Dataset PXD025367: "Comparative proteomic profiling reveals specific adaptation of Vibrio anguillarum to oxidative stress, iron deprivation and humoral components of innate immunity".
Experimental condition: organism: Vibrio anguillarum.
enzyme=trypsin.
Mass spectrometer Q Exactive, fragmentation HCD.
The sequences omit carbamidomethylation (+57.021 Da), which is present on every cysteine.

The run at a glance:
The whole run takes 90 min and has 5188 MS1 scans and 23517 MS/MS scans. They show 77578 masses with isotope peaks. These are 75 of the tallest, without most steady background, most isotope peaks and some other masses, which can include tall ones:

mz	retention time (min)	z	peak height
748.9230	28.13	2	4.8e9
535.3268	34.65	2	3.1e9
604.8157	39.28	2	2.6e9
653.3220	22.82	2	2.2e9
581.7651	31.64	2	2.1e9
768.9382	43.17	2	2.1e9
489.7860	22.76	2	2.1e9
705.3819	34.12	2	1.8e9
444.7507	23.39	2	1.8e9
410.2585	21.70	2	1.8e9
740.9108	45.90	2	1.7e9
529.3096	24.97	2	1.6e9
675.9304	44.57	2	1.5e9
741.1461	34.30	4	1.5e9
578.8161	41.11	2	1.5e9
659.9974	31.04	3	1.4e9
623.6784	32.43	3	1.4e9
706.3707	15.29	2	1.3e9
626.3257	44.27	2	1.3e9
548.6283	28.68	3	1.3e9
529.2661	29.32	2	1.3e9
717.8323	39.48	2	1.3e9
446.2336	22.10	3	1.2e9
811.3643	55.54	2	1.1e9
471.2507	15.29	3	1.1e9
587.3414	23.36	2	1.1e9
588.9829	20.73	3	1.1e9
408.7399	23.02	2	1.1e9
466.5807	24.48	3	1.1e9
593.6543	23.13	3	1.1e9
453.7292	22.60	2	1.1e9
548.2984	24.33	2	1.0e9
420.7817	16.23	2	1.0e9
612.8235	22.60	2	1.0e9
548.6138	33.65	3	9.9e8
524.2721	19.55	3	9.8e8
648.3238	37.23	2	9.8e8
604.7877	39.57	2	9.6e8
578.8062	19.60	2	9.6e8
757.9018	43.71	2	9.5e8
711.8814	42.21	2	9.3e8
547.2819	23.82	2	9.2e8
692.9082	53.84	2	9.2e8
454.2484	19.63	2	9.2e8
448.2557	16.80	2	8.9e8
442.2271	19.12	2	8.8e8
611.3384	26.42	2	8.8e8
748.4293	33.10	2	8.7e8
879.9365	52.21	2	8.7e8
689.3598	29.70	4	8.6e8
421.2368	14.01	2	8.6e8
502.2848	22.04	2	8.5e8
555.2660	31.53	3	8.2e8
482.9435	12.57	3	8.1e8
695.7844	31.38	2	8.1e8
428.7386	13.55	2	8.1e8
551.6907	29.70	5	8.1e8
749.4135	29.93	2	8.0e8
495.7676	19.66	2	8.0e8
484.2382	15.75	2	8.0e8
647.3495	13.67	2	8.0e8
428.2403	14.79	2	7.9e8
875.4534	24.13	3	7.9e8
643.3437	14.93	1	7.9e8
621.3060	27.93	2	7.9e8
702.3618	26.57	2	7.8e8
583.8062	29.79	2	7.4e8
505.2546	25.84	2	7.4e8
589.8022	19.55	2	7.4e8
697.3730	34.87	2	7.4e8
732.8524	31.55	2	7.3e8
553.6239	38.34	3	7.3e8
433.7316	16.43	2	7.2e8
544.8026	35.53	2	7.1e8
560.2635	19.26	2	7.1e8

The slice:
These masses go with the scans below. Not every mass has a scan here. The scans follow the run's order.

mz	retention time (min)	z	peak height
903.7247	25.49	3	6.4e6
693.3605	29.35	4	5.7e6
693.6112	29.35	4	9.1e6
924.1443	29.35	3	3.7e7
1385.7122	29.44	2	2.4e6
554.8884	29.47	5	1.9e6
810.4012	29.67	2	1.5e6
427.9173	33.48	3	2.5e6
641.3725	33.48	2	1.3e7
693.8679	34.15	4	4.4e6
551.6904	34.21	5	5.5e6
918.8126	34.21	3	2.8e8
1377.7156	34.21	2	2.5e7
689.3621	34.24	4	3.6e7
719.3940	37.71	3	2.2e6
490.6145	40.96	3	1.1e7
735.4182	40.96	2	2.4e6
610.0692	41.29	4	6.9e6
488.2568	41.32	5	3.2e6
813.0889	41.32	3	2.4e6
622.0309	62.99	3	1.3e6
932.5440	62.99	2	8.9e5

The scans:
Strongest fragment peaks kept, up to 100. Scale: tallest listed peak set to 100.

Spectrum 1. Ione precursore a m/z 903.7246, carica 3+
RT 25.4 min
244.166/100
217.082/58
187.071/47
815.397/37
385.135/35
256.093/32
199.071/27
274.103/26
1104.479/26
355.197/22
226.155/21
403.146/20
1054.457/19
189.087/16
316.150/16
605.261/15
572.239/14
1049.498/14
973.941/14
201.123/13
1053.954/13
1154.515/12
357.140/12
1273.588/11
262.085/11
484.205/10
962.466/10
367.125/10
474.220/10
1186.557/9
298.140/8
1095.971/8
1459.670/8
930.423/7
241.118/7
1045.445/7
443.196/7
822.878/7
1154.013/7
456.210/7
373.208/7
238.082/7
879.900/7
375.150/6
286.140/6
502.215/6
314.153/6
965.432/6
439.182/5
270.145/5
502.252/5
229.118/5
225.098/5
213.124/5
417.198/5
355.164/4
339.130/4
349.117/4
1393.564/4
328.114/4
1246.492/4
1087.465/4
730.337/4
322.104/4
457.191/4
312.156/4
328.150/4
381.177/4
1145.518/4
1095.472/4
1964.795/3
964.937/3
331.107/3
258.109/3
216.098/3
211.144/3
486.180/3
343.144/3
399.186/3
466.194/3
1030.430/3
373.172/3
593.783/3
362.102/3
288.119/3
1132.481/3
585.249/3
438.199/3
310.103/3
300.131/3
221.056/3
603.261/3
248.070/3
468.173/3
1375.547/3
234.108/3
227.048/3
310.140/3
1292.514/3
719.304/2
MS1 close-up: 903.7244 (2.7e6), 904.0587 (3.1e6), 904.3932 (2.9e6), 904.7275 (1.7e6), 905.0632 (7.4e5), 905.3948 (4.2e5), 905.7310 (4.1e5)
Peptide call: ESEVTCSTNGQWSHSFPICEEPK
Probability correct: 60%
Other possibilities: anything else [40%]
Peak labels: 244.166 y2, 373.208 y3, 502.252 y4, 822.878 y13++, 217.082 b2, 226.155 y2-H2O, 355.197 y3-H2O, 199.071 b2-H2O, 328.114 b3-H2O, 189.087 a2, 298.140 internal SEV-H2O, 300.131 internal NGQ, 316.150 internal SEV, 331.107 internal TCS-H2O, 349.117 internal TCS, 417.198 internal SEVT

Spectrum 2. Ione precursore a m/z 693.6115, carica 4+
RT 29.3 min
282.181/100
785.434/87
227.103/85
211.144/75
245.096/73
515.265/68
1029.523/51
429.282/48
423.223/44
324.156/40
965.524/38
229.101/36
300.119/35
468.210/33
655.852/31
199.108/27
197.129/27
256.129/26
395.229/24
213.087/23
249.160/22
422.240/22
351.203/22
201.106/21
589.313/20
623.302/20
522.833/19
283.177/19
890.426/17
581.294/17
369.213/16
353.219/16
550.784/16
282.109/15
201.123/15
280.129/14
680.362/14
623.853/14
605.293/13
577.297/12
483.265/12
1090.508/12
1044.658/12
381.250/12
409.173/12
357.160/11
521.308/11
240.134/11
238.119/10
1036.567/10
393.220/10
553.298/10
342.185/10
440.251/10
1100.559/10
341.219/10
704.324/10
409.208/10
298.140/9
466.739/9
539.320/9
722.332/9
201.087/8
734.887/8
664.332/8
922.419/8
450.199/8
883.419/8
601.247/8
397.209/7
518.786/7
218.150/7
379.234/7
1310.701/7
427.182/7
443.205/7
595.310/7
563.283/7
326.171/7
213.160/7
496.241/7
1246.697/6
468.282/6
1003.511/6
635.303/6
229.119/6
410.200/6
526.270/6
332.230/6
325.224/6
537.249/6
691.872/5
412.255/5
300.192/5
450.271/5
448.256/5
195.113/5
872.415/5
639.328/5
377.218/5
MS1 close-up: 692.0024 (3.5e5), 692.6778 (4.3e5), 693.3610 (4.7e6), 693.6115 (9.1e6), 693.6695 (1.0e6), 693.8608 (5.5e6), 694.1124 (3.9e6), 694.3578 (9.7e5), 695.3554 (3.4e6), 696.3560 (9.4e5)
Peptide call: EAPEPVPDSPAIVSAPLAPM(+15.99)PVCPGKK as its M+1 isotope
Probability correct: 99%
Other possibilities: none
Peak labels: 332.230 y3, 429.282 y4, 589.313 y5, 785.434 y7, 393.220 y7++, 466.739 y8++, 1029.523 y9, 515.265 y9++, 1100.559 y10, 550.784 y10++, 1310.701 y12, 655.852 y12++, 734.887 y14++, 201.087 b2, 298.140 b3, 427.182 b4, 623.302 b6, 922.419 b9, 1090.508 b11, 412.255 y4-NH3, 965.524 y9-CH4SO, 483.265 y9-CH4SO++, 1036.567 y10-CH4SO, 518.786 y10-CH4SO++, 1246.697 y12-CH4SO, 623.853 y12-CH4SO++, 280.129 b3-H2O, 409.173 b4-H2O, 605.293 b6-H2O, 595.310 a6, 238.119 internal SPA-H2O, 256.129 internal SPA, 282.109 internal PDS-H2O, 282.181 internal PAI, 283.177 internal PGK, 300.119 internal PDS, 300.192 internal IVS, 324.156 internal PEP, 326.171 internal EPV, 353.219 internal APLA, 357.160 internal PVC, 369.213 internal SPAI, 379.234 internal PLAP, 381.250 internal PAIV, 409.208 internal PVPD, 423.223 internal PEPV, 443.205 internal CPGK, 468.210 internal PDSPA, 468.282 internal PAIVS, 496.241 internal PVPDS, 526.270 internal PLAPM(+15.99), 539.320 internal PAIVSA, 581.294 internal PDSPAI, 601.247 internal PM(+15.99)PVC, 635.303 internal PEPVPD, 639.328 internal PVCPGK

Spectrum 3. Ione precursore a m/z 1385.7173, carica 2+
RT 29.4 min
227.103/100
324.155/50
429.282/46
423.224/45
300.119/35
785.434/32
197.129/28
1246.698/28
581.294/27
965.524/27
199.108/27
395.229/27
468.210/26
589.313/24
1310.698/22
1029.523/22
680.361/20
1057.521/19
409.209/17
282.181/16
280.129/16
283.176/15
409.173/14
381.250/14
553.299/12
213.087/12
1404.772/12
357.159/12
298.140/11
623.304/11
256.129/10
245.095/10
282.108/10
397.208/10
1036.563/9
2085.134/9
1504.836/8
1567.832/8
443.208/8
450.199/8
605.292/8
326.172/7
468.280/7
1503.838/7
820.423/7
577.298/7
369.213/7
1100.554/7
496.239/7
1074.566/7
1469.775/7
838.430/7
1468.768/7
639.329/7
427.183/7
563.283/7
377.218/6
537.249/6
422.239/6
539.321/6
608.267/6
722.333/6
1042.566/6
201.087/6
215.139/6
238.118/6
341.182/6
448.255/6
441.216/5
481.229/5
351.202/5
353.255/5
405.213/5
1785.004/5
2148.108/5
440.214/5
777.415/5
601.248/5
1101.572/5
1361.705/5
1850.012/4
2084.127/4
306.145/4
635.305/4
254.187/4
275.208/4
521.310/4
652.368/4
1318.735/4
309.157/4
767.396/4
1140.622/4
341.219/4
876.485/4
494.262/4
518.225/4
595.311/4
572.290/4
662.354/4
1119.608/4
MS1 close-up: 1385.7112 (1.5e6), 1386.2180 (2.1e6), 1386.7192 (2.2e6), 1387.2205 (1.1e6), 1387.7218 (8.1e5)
Peptide call: EAPEPVPDSPAIVSAPLAPM(+15.99)PVCPGKK
Probability correct: 99%
Other possibilities: none
Peak labels: 275.208 y2, 429.282 y4, 589.313 y5, 785.434 y7, 1029.523 y9, 1100.554 y10, 1310.698 y12, 1468.768 y14, 1567.832 y15, 876.485 y17++, 2148.108 y21, 1074.566 y21++, 201.087 b2, 298.140 b3, 427.183 b4, 623.304 b6, 572.290 y5-NH3, 965.524 y9-CH4SO, 1036.563 y10-CH4SO, 1246.698 y12-CH4SO, 1404.772 y14-CH4SO, 1503.838 y15-CH4SO, 1785.004 y18-CH4SO, 2084.127 y21-CH4SO, 1042.566 y21-CH4SO++, 280.129 b3-H2O, 409.173 b4-H2O, 605.292 b6-H2O, 595.311 a6, 238.118 internal SPA-H2O, 256.129 internal SPA, 282.108 internal PDS-H2O, 282.181 internal PAI, 283.176 internal PGK, 300.119 internal PDS, 306.145 internal PEP-H2O, 324.155 internal PEP, 326.172 internal EPV, 357.159 internal PVC, 369.213 internal SPAI, 381.250 internal PAIV, 409.209 internal PVPD, 423.224 internal PEPV, 441.216 internal PM(+15.99)PV, 443.208 internal CPGK, 468.210 internal PDSPA, 468.280 internal PAIVS, 496.239 internal PVPDS, 539.321 internal PAIVSA, 581.294 internal PDSPAI, 601.248 internal PM(+15.99)PVC, 635.305 internal PEPVPD, 639.329 internal PVCPGK, 1469.775 y14 13C, 1504.836 y15-CH4SO 13C, 2085.134 y21-CH4SO 13C

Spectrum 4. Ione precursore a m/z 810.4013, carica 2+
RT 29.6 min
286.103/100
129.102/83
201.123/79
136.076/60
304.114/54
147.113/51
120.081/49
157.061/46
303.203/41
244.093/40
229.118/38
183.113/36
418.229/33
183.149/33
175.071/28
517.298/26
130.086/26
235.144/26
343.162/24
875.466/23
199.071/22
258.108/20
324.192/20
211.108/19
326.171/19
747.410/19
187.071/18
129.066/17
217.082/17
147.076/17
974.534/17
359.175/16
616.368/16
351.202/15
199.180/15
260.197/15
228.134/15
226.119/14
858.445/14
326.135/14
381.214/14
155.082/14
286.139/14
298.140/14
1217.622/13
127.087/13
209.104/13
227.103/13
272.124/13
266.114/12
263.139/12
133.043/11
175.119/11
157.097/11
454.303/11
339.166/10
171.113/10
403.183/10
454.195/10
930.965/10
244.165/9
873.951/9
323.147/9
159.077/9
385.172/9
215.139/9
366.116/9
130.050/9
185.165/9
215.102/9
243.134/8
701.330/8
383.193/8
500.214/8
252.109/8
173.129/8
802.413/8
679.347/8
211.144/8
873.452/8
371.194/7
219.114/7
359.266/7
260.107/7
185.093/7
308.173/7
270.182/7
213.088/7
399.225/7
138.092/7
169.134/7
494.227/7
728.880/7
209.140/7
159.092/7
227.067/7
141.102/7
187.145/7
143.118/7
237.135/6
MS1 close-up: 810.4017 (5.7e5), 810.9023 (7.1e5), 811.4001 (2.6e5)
Peptide call: SSEVDQVQMVVDGVK
Probability correct: 99%
Other possibilities: none
Peak labels: 147.113 y1, 303.203 y3, 418.229 y4, 517.298 y5, 616.368 y6, 747.410 y7, 875.466 y8, 974.534 y9, 1217.622 y11, 175.071 b2, 304.114 b3, 403.183 b4, 129.102 y1-H2O, 130.086 y1-NH3, 858.445 y8-NH3, 157.061 b2-H2O, 286.103 b3-H2O, 385.172 b4-H2O, 147.076 a2, 272.124 internal VDG, 343.162 internal VDQ, 359.175 internal VQM, 371.194 internal VVDG

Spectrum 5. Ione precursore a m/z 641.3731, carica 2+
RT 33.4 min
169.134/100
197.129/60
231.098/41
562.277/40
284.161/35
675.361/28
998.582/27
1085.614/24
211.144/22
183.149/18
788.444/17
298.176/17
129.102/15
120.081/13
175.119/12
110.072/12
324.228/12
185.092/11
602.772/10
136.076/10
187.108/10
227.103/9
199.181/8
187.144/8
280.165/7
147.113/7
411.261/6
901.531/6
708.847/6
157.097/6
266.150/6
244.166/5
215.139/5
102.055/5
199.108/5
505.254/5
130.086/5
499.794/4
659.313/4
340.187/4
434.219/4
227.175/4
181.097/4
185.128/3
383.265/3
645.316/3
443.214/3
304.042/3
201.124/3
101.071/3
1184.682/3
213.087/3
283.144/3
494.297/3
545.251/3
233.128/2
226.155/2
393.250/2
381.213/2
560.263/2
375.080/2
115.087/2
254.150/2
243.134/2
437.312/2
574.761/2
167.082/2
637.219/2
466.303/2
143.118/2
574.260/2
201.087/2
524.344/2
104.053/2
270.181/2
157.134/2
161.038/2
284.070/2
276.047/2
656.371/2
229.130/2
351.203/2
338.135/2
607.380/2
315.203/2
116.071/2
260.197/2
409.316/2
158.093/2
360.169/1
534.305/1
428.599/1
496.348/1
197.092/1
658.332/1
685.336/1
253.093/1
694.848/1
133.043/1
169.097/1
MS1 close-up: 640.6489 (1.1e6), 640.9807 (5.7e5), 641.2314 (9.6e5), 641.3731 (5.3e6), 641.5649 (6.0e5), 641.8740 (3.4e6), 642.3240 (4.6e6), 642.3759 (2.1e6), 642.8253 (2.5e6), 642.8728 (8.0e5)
Peptide call: PVSPLLLGAGMAR
Probability correct: 99%
Other possibilities: none
Peak labels: 175.119 y1, 434.219 y4, 505.254 y5, 562.277 y6, 675.361 y7, 788.444 y8, 901.531 y9, 998.582 y10, 499.794 y10++, 1085.614 y11, 1184.682 y12, 197.129 b2, 284.161 b3, 381.213 b4, 494.297 b5, 607.380 b6, 158.093 y1-NH3, 229.130 y2-NH3, 360.169 y3-NH3, 545.251 y6-NH3, 658.332 y7-NH3, 534.305 y11-H2O++, 266.150 b3-H2O, 169.134 a2, 466.303 a5, 157.097 internal SP-CO, 167.082 internal SP-H2O, 169.097 internal VS-H2O, 183.149 internal PL-CO, 185.092 internal SP, 187.108 internal VS, 199.181 internal LL-CO, 211.144 internal PL, 227.175 internal LL, 280.165 internal SPL-H2O, 298.176 internal SPL, 324.228 internal PLL, 411.261 internal SPLL, 437.312 internal PLLL, 104.053 imm. M

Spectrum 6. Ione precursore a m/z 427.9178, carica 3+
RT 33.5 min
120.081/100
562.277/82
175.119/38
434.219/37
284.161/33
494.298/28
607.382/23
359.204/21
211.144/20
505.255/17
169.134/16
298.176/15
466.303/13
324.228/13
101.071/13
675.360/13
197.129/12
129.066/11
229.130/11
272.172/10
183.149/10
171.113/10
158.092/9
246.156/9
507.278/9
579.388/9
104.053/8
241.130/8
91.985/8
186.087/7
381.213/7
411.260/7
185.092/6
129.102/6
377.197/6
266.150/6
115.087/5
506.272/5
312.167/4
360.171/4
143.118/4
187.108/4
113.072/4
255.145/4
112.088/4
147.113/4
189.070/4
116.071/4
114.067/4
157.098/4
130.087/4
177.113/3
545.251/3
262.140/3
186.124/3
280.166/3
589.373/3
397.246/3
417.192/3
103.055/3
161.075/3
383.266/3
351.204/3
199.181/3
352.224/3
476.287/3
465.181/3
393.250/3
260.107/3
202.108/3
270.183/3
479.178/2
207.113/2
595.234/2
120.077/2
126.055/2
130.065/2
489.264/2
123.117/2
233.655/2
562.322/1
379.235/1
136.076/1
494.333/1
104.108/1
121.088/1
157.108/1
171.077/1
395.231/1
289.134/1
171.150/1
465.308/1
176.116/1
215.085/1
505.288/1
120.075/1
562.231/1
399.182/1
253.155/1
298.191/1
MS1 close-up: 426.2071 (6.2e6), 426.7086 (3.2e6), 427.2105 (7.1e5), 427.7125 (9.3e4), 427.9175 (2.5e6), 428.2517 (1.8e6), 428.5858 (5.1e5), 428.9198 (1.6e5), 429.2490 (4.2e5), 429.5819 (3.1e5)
Same neutral mass as scan 5, in a different charge state and at about the same time. Shared peaks include that scan's b4, b5, b6, y1, y4, y5, y6 and y7.
Peptide call: PVSPLLLGAGMAR
Probability correct: 99%
Other possibilities: none
Peak labels: 175.119 y1, 246.156 y2, 377.197 y3, 434.219 y4, 505.255 y5, 562.277 y6, 675.360 y7, 197.129 b2, 284.161 b3, 381.213 b4, 494.298 b5, 607.382 b6, 157.108 y1-H2O, 158.092 y1-NH3, 229.130 y2-NH3, 360.171 y3-NH3, 417.192 y4-NH3, 545.251 y6-NH3, 266.150 b3-H2O, 476.287 b5-H2O, 589.373 b6-H2O, 169.134 a2, 466.303 a5, 579.388 a6, 101.071 internal GA-CO, 129.066 internal GA, 143.118 internal LG-CO, 157.098 internal SP-CO, 161.075 internal GM-CO, 171.113 internal LG, 183.149 internal PL-CO, 185.092 internal SP, 186.087 internal GAG, 187.108 internal VS, 189.070 internal GM, 211.144 internal PL, 260.107 internal AGM, 280.166 internal SPL-H2O, 298.176 internal SPL, 324.228 internal PLL, 397.246 internal VSPL, 411.260 internal SPLL, 494.333 internal PLLLG, 104.053 imm. M, 112.088 imm. R-NH3

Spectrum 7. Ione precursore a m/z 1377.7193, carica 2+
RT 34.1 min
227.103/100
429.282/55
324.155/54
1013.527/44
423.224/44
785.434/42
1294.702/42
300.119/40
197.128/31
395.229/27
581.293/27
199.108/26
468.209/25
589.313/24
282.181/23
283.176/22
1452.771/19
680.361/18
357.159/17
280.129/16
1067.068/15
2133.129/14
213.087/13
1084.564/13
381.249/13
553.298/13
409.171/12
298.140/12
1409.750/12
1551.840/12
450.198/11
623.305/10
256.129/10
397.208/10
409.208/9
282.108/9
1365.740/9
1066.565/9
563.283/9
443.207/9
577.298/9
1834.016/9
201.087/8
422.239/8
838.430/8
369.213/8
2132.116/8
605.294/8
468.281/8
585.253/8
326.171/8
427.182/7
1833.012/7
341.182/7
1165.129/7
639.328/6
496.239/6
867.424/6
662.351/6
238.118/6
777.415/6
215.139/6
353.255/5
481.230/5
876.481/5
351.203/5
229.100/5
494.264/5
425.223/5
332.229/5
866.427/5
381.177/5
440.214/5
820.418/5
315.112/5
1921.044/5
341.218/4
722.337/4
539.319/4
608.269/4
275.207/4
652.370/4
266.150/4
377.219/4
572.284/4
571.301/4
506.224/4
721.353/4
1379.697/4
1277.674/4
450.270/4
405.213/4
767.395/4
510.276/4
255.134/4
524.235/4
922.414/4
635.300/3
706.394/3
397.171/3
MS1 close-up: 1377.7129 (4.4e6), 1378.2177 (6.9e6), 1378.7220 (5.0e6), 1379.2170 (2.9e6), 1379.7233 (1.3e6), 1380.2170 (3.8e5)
Relative to scan 3, this peptide measures about 16.00 Da lighter. The peaks in common include scan 3's b2, b3, b4, b6, y2, y4, y5 and y7. Shifted by that mass: scan 3's y9 to 1013.527, y10 to 1084.564, y12 to 1294.702, y14 to 1452.771, y15 to 1551.840.
Peptide call: EAPEPVPDSPAIVSAPLAPMPVCPGKK
Probability correct: 99%
Other possibilities: none
Peak labels: 275.207 y2, 332.229 y3, 429.282 y4, 589.313 y5, 785.434 y7, 1013.527 y9, 1084.564 y10, 1294.702 y12, 1365.740 y13, 1452.771 y14, 1551.840 y15, 1833.012 y18, 2132.116 y21, 1066.565 y21++, 1277.674 y25++, 201.087 b2, 298.140 b3, 427.182 b4, 524.235 b5, 623.305 b6, 922.414 b9, 572.284 y5-NH3, 280.129 b3-H2O, 409.171 b4-H2O, 506.224 b5-H2O, 605.294 b6-H2O, 496.239 a5, 238.118 internal SPA-H2O, 256.129 internal SPA, 282.108 internal PDS-H2O, 282.181 internal PAI, 283.176 internal PGK, 300.119 internal PDS, 315.112 internal CPG, 324.155 internal PEP, 326.171 internal EPV, 357.159 internal PVC, 369.213 internal SPAI, 381.249 internal PAIV, 397.171 internal PDSP, 409.208 internal PVPD, 423.224 internal PEPV, 425.223 internal PMPV, 443.207 internal CPGK, 468.209 internal PDSPA, 468.281 internal PAIVS, 510.276 internal PLAPM, 539.319 internal PAIVSA, 581.293 internal PDSPAI, 585.253 internal PMPVC, 635.300 internal PEPVPD, 639.328 internal PVCPGK, 1067.068 y21++ 13C, 1834.016 y18 13C, 2133.129 y21 13C

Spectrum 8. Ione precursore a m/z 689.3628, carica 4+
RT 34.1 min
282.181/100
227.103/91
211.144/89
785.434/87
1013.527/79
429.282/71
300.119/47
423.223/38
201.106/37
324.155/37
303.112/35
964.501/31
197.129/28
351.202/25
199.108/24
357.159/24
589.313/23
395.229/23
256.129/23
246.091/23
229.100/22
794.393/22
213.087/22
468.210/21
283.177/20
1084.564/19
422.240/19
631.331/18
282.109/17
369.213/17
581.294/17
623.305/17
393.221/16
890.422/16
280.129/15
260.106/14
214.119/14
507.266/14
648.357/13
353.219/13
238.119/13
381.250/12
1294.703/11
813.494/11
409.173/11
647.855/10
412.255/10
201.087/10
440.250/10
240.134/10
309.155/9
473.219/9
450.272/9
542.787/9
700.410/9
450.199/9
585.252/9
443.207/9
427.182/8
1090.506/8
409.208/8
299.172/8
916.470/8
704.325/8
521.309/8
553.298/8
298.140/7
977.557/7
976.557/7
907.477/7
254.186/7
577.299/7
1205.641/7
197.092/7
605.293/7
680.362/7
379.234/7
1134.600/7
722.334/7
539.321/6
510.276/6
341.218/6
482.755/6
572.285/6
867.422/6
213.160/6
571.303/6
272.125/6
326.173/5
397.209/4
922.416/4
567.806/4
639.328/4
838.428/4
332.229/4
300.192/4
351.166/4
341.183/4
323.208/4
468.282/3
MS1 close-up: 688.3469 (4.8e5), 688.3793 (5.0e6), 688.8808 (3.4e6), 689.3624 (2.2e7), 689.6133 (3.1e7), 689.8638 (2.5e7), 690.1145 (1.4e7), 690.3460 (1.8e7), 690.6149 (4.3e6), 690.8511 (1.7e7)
The same neutral mass as scan 7, in a different charge state and at about the same time. Shared peaks include scan 7's b9, y3, y4, y5, y7, y9, y10 and y12.
Peptide call: EAPEPVPDSPAIVSAPLAPMPVCPGKK
Probability correct: 99%
Other possibilities: none
Peak labels: 332.229 y3, 429.282 y4, 589.313 y5, 785.434 y7, 393.221 y7++, 916.470 y8, 1013.527 y9, 507.266 y9++, 1084.564 y10, 542.787 y10++, 1294.703 y12, 647.855 y12++, 201.087 b2, 298.140 b3, 427.182 b4, 623.305 b6, 922.416 b9, 1090.506 b11, 412.255 y4-NH3, 572.285 y5-NH3, 280.129 b3-H2O, 409.173 b4-H2O, 605.293 b6-H2O, 238.119 internal SPA-H2O, 256.129 internal SPA, 282.109 internal PDS-H2O, 282.181 internal PAI, 283.177 internal PGK, 300.119 internal PDS, 300.192 internal IVS, 324.155 internal PEP, 326.173 internal EPV, 353.219 internal APLA, 357.159 internal PVC, 369.213 internal SPAI, 379.234 internal PLAP, 381.250 internal PAIV, 409.208 internal PVPD, 423.223 internal PEPV, 443.207 internal CPGK, 468.210 internal PDSPA, 468.282 internal PAIVS, 510.276 internal PLAPM, 539.321 internal PAIVSA, 581.294 internal PDSPAI, 585.252 internal PMPVC, 639.328 internal PVCPGK, 648.357 y12++ 13C

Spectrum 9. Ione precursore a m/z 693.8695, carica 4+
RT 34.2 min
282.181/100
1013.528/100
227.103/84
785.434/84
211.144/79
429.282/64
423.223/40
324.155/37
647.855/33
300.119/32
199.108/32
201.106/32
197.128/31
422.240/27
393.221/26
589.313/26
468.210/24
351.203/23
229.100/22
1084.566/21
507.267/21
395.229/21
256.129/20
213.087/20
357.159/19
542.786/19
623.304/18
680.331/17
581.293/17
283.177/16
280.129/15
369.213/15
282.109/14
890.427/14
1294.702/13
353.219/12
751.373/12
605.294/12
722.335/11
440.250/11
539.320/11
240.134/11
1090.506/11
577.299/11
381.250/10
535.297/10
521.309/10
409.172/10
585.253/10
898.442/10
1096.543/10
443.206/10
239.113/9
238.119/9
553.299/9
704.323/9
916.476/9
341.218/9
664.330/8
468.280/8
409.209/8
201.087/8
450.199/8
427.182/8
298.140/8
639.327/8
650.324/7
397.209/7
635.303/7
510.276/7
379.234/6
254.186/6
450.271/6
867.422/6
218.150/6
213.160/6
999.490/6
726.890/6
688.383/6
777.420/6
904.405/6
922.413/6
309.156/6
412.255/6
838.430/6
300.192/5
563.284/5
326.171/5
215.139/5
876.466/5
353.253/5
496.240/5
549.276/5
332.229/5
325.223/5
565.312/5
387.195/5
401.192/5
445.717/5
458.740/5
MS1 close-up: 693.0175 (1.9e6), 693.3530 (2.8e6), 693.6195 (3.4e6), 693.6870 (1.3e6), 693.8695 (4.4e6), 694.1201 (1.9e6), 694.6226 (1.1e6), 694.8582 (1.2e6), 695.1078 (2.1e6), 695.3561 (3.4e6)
Peptide call: EAPEPVPDSP(+15.99)AIVSAPLAPMPVCPGKK as its M+2 isotope
Probability correct: 85%
Other possibilities: anything else [15%]
Peak labels: 332.229 y3, 429.282 y4, 589.313 y5, 688.383 y6, 785.434 y7, 393.221 y7++, 916.476 y8, 458.740 y8++, 1013.528 y9, 507.267 y9++, 1084.566 y10, 542.786 y10++, 1294.702 y12, 647.855 y12++, 726.890 y14++, 201.087 b2, 298.140 b3, 427.182 b4, 623.304 b6, 922.413 b9, 412.255 y4-NH3, 280.129 b3-H2O, 409.172 b4-H2O, 605.294 b6-H2O, 904.405 b9-H2O, 238.119 internal SAP-H2O, 256.129 internal SAP, 282.109 internal PDS-H2O, 282.181 internal APL, 283.177 internal PGK, 300.119 internal PDS, 300.192 internal IVS, 324.155 internal PEP, 326.171 internal EPV, 353.219 internal APLA, 357.159 internal PVC, 369.213 internal SAPL, 379.234 internal PLAP, 409.209 internal PVPD, 423.223 internal PEPV, 443.206 internal CPGK, 496.240 internal PVPDS, 510.276 internal PLAPM, 585.253 internal PMPVC, 635.303 internal PEPVPD, 639.327 internal PVCPGK

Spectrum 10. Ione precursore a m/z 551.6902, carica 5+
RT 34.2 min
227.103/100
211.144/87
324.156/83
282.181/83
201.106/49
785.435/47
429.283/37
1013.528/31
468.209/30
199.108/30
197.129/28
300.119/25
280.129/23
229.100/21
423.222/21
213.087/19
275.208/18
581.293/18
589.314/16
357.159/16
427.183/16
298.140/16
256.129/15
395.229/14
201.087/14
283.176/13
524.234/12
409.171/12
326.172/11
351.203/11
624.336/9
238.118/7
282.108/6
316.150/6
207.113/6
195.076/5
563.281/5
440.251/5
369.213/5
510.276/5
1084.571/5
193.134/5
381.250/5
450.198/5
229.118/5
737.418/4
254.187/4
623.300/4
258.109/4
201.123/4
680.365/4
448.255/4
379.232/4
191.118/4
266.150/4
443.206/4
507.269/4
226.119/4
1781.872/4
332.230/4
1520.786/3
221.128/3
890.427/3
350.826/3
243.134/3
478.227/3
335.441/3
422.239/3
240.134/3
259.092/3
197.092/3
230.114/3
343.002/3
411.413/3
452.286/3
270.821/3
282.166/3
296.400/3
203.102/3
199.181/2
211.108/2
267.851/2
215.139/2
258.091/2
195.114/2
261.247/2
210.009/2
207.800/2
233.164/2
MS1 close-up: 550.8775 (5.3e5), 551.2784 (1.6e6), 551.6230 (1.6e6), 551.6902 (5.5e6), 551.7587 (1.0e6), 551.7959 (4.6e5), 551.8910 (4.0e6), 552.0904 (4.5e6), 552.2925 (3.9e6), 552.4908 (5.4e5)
Same neutral mass as scan 8, in a different charge state and at about the same time. Recurring here: that scan's b6, y3, y4, y5, y7, y9, y9++ and y10.
Peptide call: EAPEPVPDSPAIVSAPLAPMPVCPGKK
Probability correct: 90%
Other possibilities: none
Peak labels: 275.208 y2, 332.230 y3, 429.283 y4, 589.314 y5, 785.435 y7, 1013.528 y9, 507.269 y9++, 1084.571 y10, 201.087 b2, 298.140 b3, 427.183 b4, 524.234 b5, 623.300 b6, 280.129 b3-H2O, 409.171 b4-H2O, 238.118 internal SPA-H2O, 256.129 internal SPA, 282.108 internal PDS-H2O, 282.181 internal PAI, 283.176 internal PGK, 300.119 internal PDS, 324.156 internal PEP, 326.172 internal EPV, 357.159 internal PVC, 369.213 internal SPAI, 379.232 internal PLAP, 381.250 internal PAIV, 423.222 internal PEPV, 443.206 internal CPGK, 468.209 internal PDSPA, 510.276 internal PLAPM, 581.293 internal PDSPAI

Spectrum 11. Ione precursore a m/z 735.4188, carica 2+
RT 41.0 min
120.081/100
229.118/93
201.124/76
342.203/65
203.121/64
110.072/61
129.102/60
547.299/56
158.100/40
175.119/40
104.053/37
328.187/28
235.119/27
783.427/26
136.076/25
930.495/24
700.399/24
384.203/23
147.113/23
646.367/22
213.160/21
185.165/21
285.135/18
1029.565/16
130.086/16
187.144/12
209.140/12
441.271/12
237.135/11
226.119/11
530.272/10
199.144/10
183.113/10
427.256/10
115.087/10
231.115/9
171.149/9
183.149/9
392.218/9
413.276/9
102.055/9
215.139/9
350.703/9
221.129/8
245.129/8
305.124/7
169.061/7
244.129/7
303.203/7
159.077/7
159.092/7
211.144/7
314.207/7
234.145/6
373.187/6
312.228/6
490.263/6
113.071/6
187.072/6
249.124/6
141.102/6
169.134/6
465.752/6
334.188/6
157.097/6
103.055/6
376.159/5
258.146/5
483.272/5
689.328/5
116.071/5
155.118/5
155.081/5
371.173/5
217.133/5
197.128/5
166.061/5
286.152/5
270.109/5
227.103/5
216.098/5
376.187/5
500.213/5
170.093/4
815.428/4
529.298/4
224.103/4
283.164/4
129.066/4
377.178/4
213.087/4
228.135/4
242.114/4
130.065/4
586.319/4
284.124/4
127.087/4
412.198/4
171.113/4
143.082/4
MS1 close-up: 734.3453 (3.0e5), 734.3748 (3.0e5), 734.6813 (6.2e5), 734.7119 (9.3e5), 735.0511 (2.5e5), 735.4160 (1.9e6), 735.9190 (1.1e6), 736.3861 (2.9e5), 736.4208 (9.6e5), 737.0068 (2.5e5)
Peptide call: IDLVVFHVPFQR
Probability correct: 99%
Other possibilities: none
Peak labels: 175.119 y1, 547.299 y4, 646.367 y5, 783.427 y6, 392.218 y6++, 930.495 y7, 465.752 y7++, 1029.565 y8, 229.118 b2, 342.203 b3, 441.271 b4, 286.152 y2-NH3, 530.272 y4-NH3, 201.124 a2, 314.207 a3, 413.276 a4, 169.134 internal VP-CO, 171.149 internal VV-CO, 185.165 internal LV-CO, 197.128 internal VP, 199.144 internal VV, 209.140 internal HV-CO, 213.160 internal LV, 217.133 internal PF-CO, 237.135 internal HV, 245.129 internal PF, 285.135 internal FH, 312.228 internal LVV, 328.187 internal DLV, 334.188 internal HVP, 373.187 internal PFQ, 384.203 internal VFH, 427.256 internal DLVV, 483.272 internal VVFH, 110.072 imm. H, 120.081 imm. F

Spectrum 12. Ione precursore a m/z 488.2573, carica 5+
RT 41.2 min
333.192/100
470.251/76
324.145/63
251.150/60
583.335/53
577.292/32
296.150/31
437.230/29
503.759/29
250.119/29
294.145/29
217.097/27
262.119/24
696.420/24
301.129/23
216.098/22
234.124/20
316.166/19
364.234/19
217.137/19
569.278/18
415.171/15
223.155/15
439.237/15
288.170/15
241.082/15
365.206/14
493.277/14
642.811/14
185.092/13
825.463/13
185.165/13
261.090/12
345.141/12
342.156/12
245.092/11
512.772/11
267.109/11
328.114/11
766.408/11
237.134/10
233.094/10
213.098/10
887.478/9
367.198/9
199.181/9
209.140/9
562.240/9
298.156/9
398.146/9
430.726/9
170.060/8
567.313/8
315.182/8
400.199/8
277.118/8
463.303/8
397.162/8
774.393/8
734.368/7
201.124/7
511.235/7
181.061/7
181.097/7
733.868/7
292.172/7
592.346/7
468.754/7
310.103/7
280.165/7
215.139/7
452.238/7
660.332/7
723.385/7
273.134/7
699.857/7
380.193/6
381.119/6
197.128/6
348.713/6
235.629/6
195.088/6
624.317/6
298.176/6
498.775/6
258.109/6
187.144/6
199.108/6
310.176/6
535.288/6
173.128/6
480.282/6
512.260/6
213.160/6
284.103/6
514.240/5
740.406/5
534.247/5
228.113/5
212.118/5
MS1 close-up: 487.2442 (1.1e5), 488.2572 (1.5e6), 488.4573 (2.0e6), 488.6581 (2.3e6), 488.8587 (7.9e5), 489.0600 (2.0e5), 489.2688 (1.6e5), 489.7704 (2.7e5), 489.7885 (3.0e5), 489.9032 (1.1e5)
Peptide call: FNYHVLLHEMISQEIIHWK
Probability correct: 99%
Other possibilities: none
Peak labels: 333.192 y2, 470.251 y3, 235.629 y3++, 583.335 y4, 292.172 y4++, 696.420 y5, 348.713 y5++, 825.463 y6, 262.119 b2, 562.240 b4, 774.393 b6, 887.478 b7, 512.772 b8++, 577.292 b9++, 642.811 b10++, 315.182 y2-H2O, 316.166 y2-NH3, 452.238 y3-H2O, 468.754 y7-NH3++, 245.092 b2-NH3, 733.868 b12-H2O++, 234.124 a2, 534.247 a4, 345.141 internal SQE, 364.234 internal LLH, 380.193 internal LHE, 398.146 internal HEM, 400.199 internal YHV, 415.171 internal NYH, 437.230 internal IHW, 463.303 internal HVLL, 493.277 internal LLHE, 511.235 internal LHEM, 514.240 internal NYHV, 734.368 b12-H2O++ 13C

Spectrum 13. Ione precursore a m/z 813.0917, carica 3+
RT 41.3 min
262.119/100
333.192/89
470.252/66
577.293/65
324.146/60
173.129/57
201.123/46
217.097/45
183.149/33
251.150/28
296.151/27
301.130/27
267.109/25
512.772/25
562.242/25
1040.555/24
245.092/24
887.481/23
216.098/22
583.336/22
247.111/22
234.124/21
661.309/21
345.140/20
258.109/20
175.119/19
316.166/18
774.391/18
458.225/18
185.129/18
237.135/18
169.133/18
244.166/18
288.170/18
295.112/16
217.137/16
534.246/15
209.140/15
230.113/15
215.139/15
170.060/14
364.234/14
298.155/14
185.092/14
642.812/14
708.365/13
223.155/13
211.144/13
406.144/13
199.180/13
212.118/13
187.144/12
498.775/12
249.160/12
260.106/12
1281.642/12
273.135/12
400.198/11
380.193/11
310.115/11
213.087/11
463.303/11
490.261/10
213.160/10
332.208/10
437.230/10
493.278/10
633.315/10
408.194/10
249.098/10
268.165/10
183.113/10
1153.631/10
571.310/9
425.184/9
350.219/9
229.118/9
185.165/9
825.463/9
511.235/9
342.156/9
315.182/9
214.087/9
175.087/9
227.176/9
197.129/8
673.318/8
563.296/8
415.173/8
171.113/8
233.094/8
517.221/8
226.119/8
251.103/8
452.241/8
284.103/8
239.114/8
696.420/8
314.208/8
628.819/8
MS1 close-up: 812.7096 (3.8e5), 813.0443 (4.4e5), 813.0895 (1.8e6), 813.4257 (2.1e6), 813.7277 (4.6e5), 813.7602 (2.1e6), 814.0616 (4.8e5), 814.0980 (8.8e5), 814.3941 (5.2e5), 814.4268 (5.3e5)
Same neutral mass as scan 12, at another charge and at about the same time. The peaks in common include that scan's b8++, b9++, b10++, y2, y3, y4, y5 and y6.
Peptide call: FNYHVLLHEMISQEIIHWK
Probability correct: 99%
Other possibilities: none
Peak labels: 333.192 y2, 470.252 y3, 583.336 y4, 696.420 y5, 825.463 y6, 1040.555 y8, 1153.631 y9, 262.119 b2, 425.184 b3, 562.242 b4, 661.309 b5, 774.391 b6, 887.481 b7, 512.772 b8++, 577.293 b9++, 642.812 b10++, 315.182 y2-H2O, 316.166 y2-NH3, 452.241 y3-H2O, 245.092 b2-NH3, 234.124 a2, 534.246 a4, 633.315 a5, 345.140 internal SQE, 350.219 internal HVL, 364.234 internal LLH, 380.193 internal LHE, 400.198 internal YHV, 415.173 internal NYH, 437.230 internal IHW, 458.225 internal ISQE, 463.303 internal HVLL, 493.278 internal LLHE, 511.235 internal LHEM

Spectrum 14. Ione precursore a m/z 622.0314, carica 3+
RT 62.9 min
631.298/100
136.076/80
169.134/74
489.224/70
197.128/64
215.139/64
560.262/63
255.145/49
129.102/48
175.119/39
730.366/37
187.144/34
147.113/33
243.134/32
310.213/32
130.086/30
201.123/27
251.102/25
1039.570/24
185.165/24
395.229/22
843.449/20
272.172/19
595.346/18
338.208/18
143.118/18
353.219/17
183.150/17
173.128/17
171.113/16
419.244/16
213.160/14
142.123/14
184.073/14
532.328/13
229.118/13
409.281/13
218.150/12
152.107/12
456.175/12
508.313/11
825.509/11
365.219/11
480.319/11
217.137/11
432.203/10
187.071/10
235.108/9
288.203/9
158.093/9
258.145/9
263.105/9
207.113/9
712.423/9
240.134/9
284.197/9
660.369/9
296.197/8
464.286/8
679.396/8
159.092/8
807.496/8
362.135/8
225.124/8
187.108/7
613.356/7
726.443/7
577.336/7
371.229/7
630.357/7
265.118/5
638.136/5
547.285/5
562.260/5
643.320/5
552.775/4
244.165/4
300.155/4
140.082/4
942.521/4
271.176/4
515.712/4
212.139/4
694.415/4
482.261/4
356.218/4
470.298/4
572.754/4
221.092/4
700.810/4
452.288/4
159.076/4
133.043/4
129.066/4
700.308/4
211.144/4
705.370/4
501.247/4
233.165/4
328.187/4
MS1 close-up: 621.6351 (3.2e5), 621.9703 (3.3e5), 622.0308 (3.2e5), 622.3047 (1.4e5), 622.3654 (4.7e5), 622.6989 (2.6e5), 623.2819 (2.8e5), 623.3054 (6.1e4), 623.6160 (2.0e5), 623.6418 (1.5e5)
Peptide call: ELLGLSLVPVLVAAGCPR
Probability correct: 99%
Other possibilities: none
Peak labels: 175.119 y1, 272.172 y2, 432.203 y3, 489.224 y4, 560.262 y5, 631.298 y6, 730.366 y7, 843.449 y8, 942.521 y9, 1039.570 y10, 243.134 b2, 356.218 b3, 613.356 b6, 726.443 b7, 825.509 b8, 158.093 y1-NH3, 255.145 y2-NH3, 225.124 b2-H2O, 338.208 b3-H2O, 395.229 b4-H2O, 508.313 b5-H2O, 595.346 b6-H2O, 807.496 b8-H2O, 215.139 a2, 240.134 internal GLS-H2O, 258.145 internal GLS, 284.197 internal LLG, 296.197 internal VPV, 310.213 internal LVP, 371.229 internal LGLS, 409.281 internal LVPV, 480.319 internal PVLVA, 133.043 imm. C(cam)

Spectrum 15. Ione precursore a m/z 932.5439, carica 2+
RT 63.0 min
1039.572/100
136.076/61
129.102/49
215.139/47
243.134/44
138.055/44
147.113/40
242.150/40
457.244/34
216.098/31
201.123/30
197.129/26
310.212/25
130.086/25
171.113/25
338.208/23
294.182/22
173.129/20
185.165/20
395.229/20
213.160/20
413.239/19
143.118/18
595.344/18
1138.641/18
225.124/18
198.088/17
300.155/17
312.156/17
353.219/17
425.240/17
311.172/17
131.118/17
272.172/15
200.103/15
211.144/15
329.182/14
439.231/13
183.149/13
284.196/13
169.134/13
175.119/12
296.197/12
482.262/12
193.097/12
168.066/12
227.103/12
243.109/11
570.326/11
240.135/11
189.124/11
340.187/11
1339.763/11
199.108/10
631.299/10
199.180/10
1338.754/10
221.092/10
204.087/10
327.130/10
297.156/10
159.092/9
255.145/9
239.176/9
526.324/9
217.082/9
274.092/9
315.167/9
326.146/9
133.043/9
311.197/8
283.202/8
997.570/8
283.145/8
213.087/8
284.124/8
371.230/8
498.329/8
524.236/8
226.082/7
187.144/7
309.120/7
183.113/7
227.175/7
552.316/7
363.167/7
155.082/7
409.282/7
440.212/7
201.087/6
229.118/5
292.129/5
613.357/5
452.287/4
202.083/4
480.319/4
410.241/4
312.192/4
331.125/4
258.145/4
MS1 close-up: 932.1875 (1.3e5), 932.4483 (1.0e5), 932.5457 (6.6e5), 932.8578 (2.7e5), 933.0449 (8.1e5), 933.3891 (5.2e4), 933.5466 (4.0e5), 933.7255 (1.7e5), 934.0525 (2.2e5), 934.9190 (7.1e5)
The same neutral mass as scan 14, at another charge and at about the same time. Recurring here: that scan's b2, b6, y1, y2, y6 and y10.
Peptide call: ELLGLSLVPVLVAAGCPR
Probability correct: 99%
Other possibilities: none
Peak labels: 175.119 y1, 272.172 y2, 631.299 y6, 1039.572 y10, 1138.641 y11, 1338.754 y13, 243.134 b2, 413.239 b4, 526.324 b5, 613.357 b6, 255.145 y2-NH3, 225.124 b2-H2O, 338.208 b3-H2O, 395.229 b4-H2O, 595.344 b6-H2O, 215.139 a2, 498.329 a5, 200.103 internal AAG, 240.135 internal GLS-H2O, 242.150 internal VAA, 258.145 internal GLS, 284.196 internal LLG, 296.197 internal VPV, 310.212 internal LVP, 371.230 internal LGLS, 409.282 internal LVPV, 480.319 internal PVLVA, 133.043 imm. C(cam), 1339.763 y13 13C

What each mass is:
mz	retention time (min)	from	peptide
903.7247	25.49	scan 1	ESEVTCSTNGQWSHSFPICEEPK (uncertain)
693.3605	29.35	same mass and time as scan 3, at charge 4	EAPEPVPDSPAIVSAPLAPM(+15.99)PVCPGKK
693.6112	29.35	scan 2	EAPEPVPDSPAIVSAPLAPM(+15.99)PVCPGKK as its M+1 isotope
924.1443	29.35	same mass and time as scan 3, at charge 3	EAPEPVPDSPAIVSAPLAPM(+15.99)PVCPGKK
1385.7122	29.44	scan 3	EAPEPVPDSPAIVSAPLAPM(+15.99)PVCPGKK
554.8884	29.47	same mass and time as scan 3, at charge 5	EAPEPVPDSPAIVSAPLAPM(+15.99)PVCPGKK
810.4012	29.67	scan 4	SSEVDQVQMVVDGVK
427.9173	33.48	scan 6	PVSPLLLGAGMAR
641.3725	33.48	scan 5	PVSPLLLGAGMAR
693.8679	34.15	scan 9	EAPEPVPDSP(+15.99)AIVSAPLAPMPVCPGKK as its M+2 isotope
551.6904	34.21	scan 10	EAPEPVPDSPAIVSAPLAPMPVCPGKK
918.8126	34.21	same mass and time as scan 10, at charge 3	EAPEPVPDSPAIVSAPLAPMPVCPGKK
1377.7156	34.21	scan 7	EAPEPVPDSPAIVSAPLAPMPVCPGKK
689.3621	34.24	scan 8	EAPEPVPDSPAIVSAPLAPMPVCPGKK
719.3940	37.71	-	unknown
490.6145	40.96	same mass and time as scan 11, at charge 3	IDLVVFHVPFQR
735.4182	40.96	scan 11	IDLVVFHVPFQR
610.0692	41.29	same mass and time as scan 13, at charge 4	FNYHVLLHEMISQEIIHWK
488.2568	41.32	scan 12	FNYHVLLHEMISQEIIHWK
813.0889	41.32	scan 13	FNYHVLLHEMISQEIIHWK
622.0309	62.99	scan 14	ELLGLSLVPVLVAAGCPR
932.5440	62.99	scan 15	ELLGLSLVPVLVAAGCPR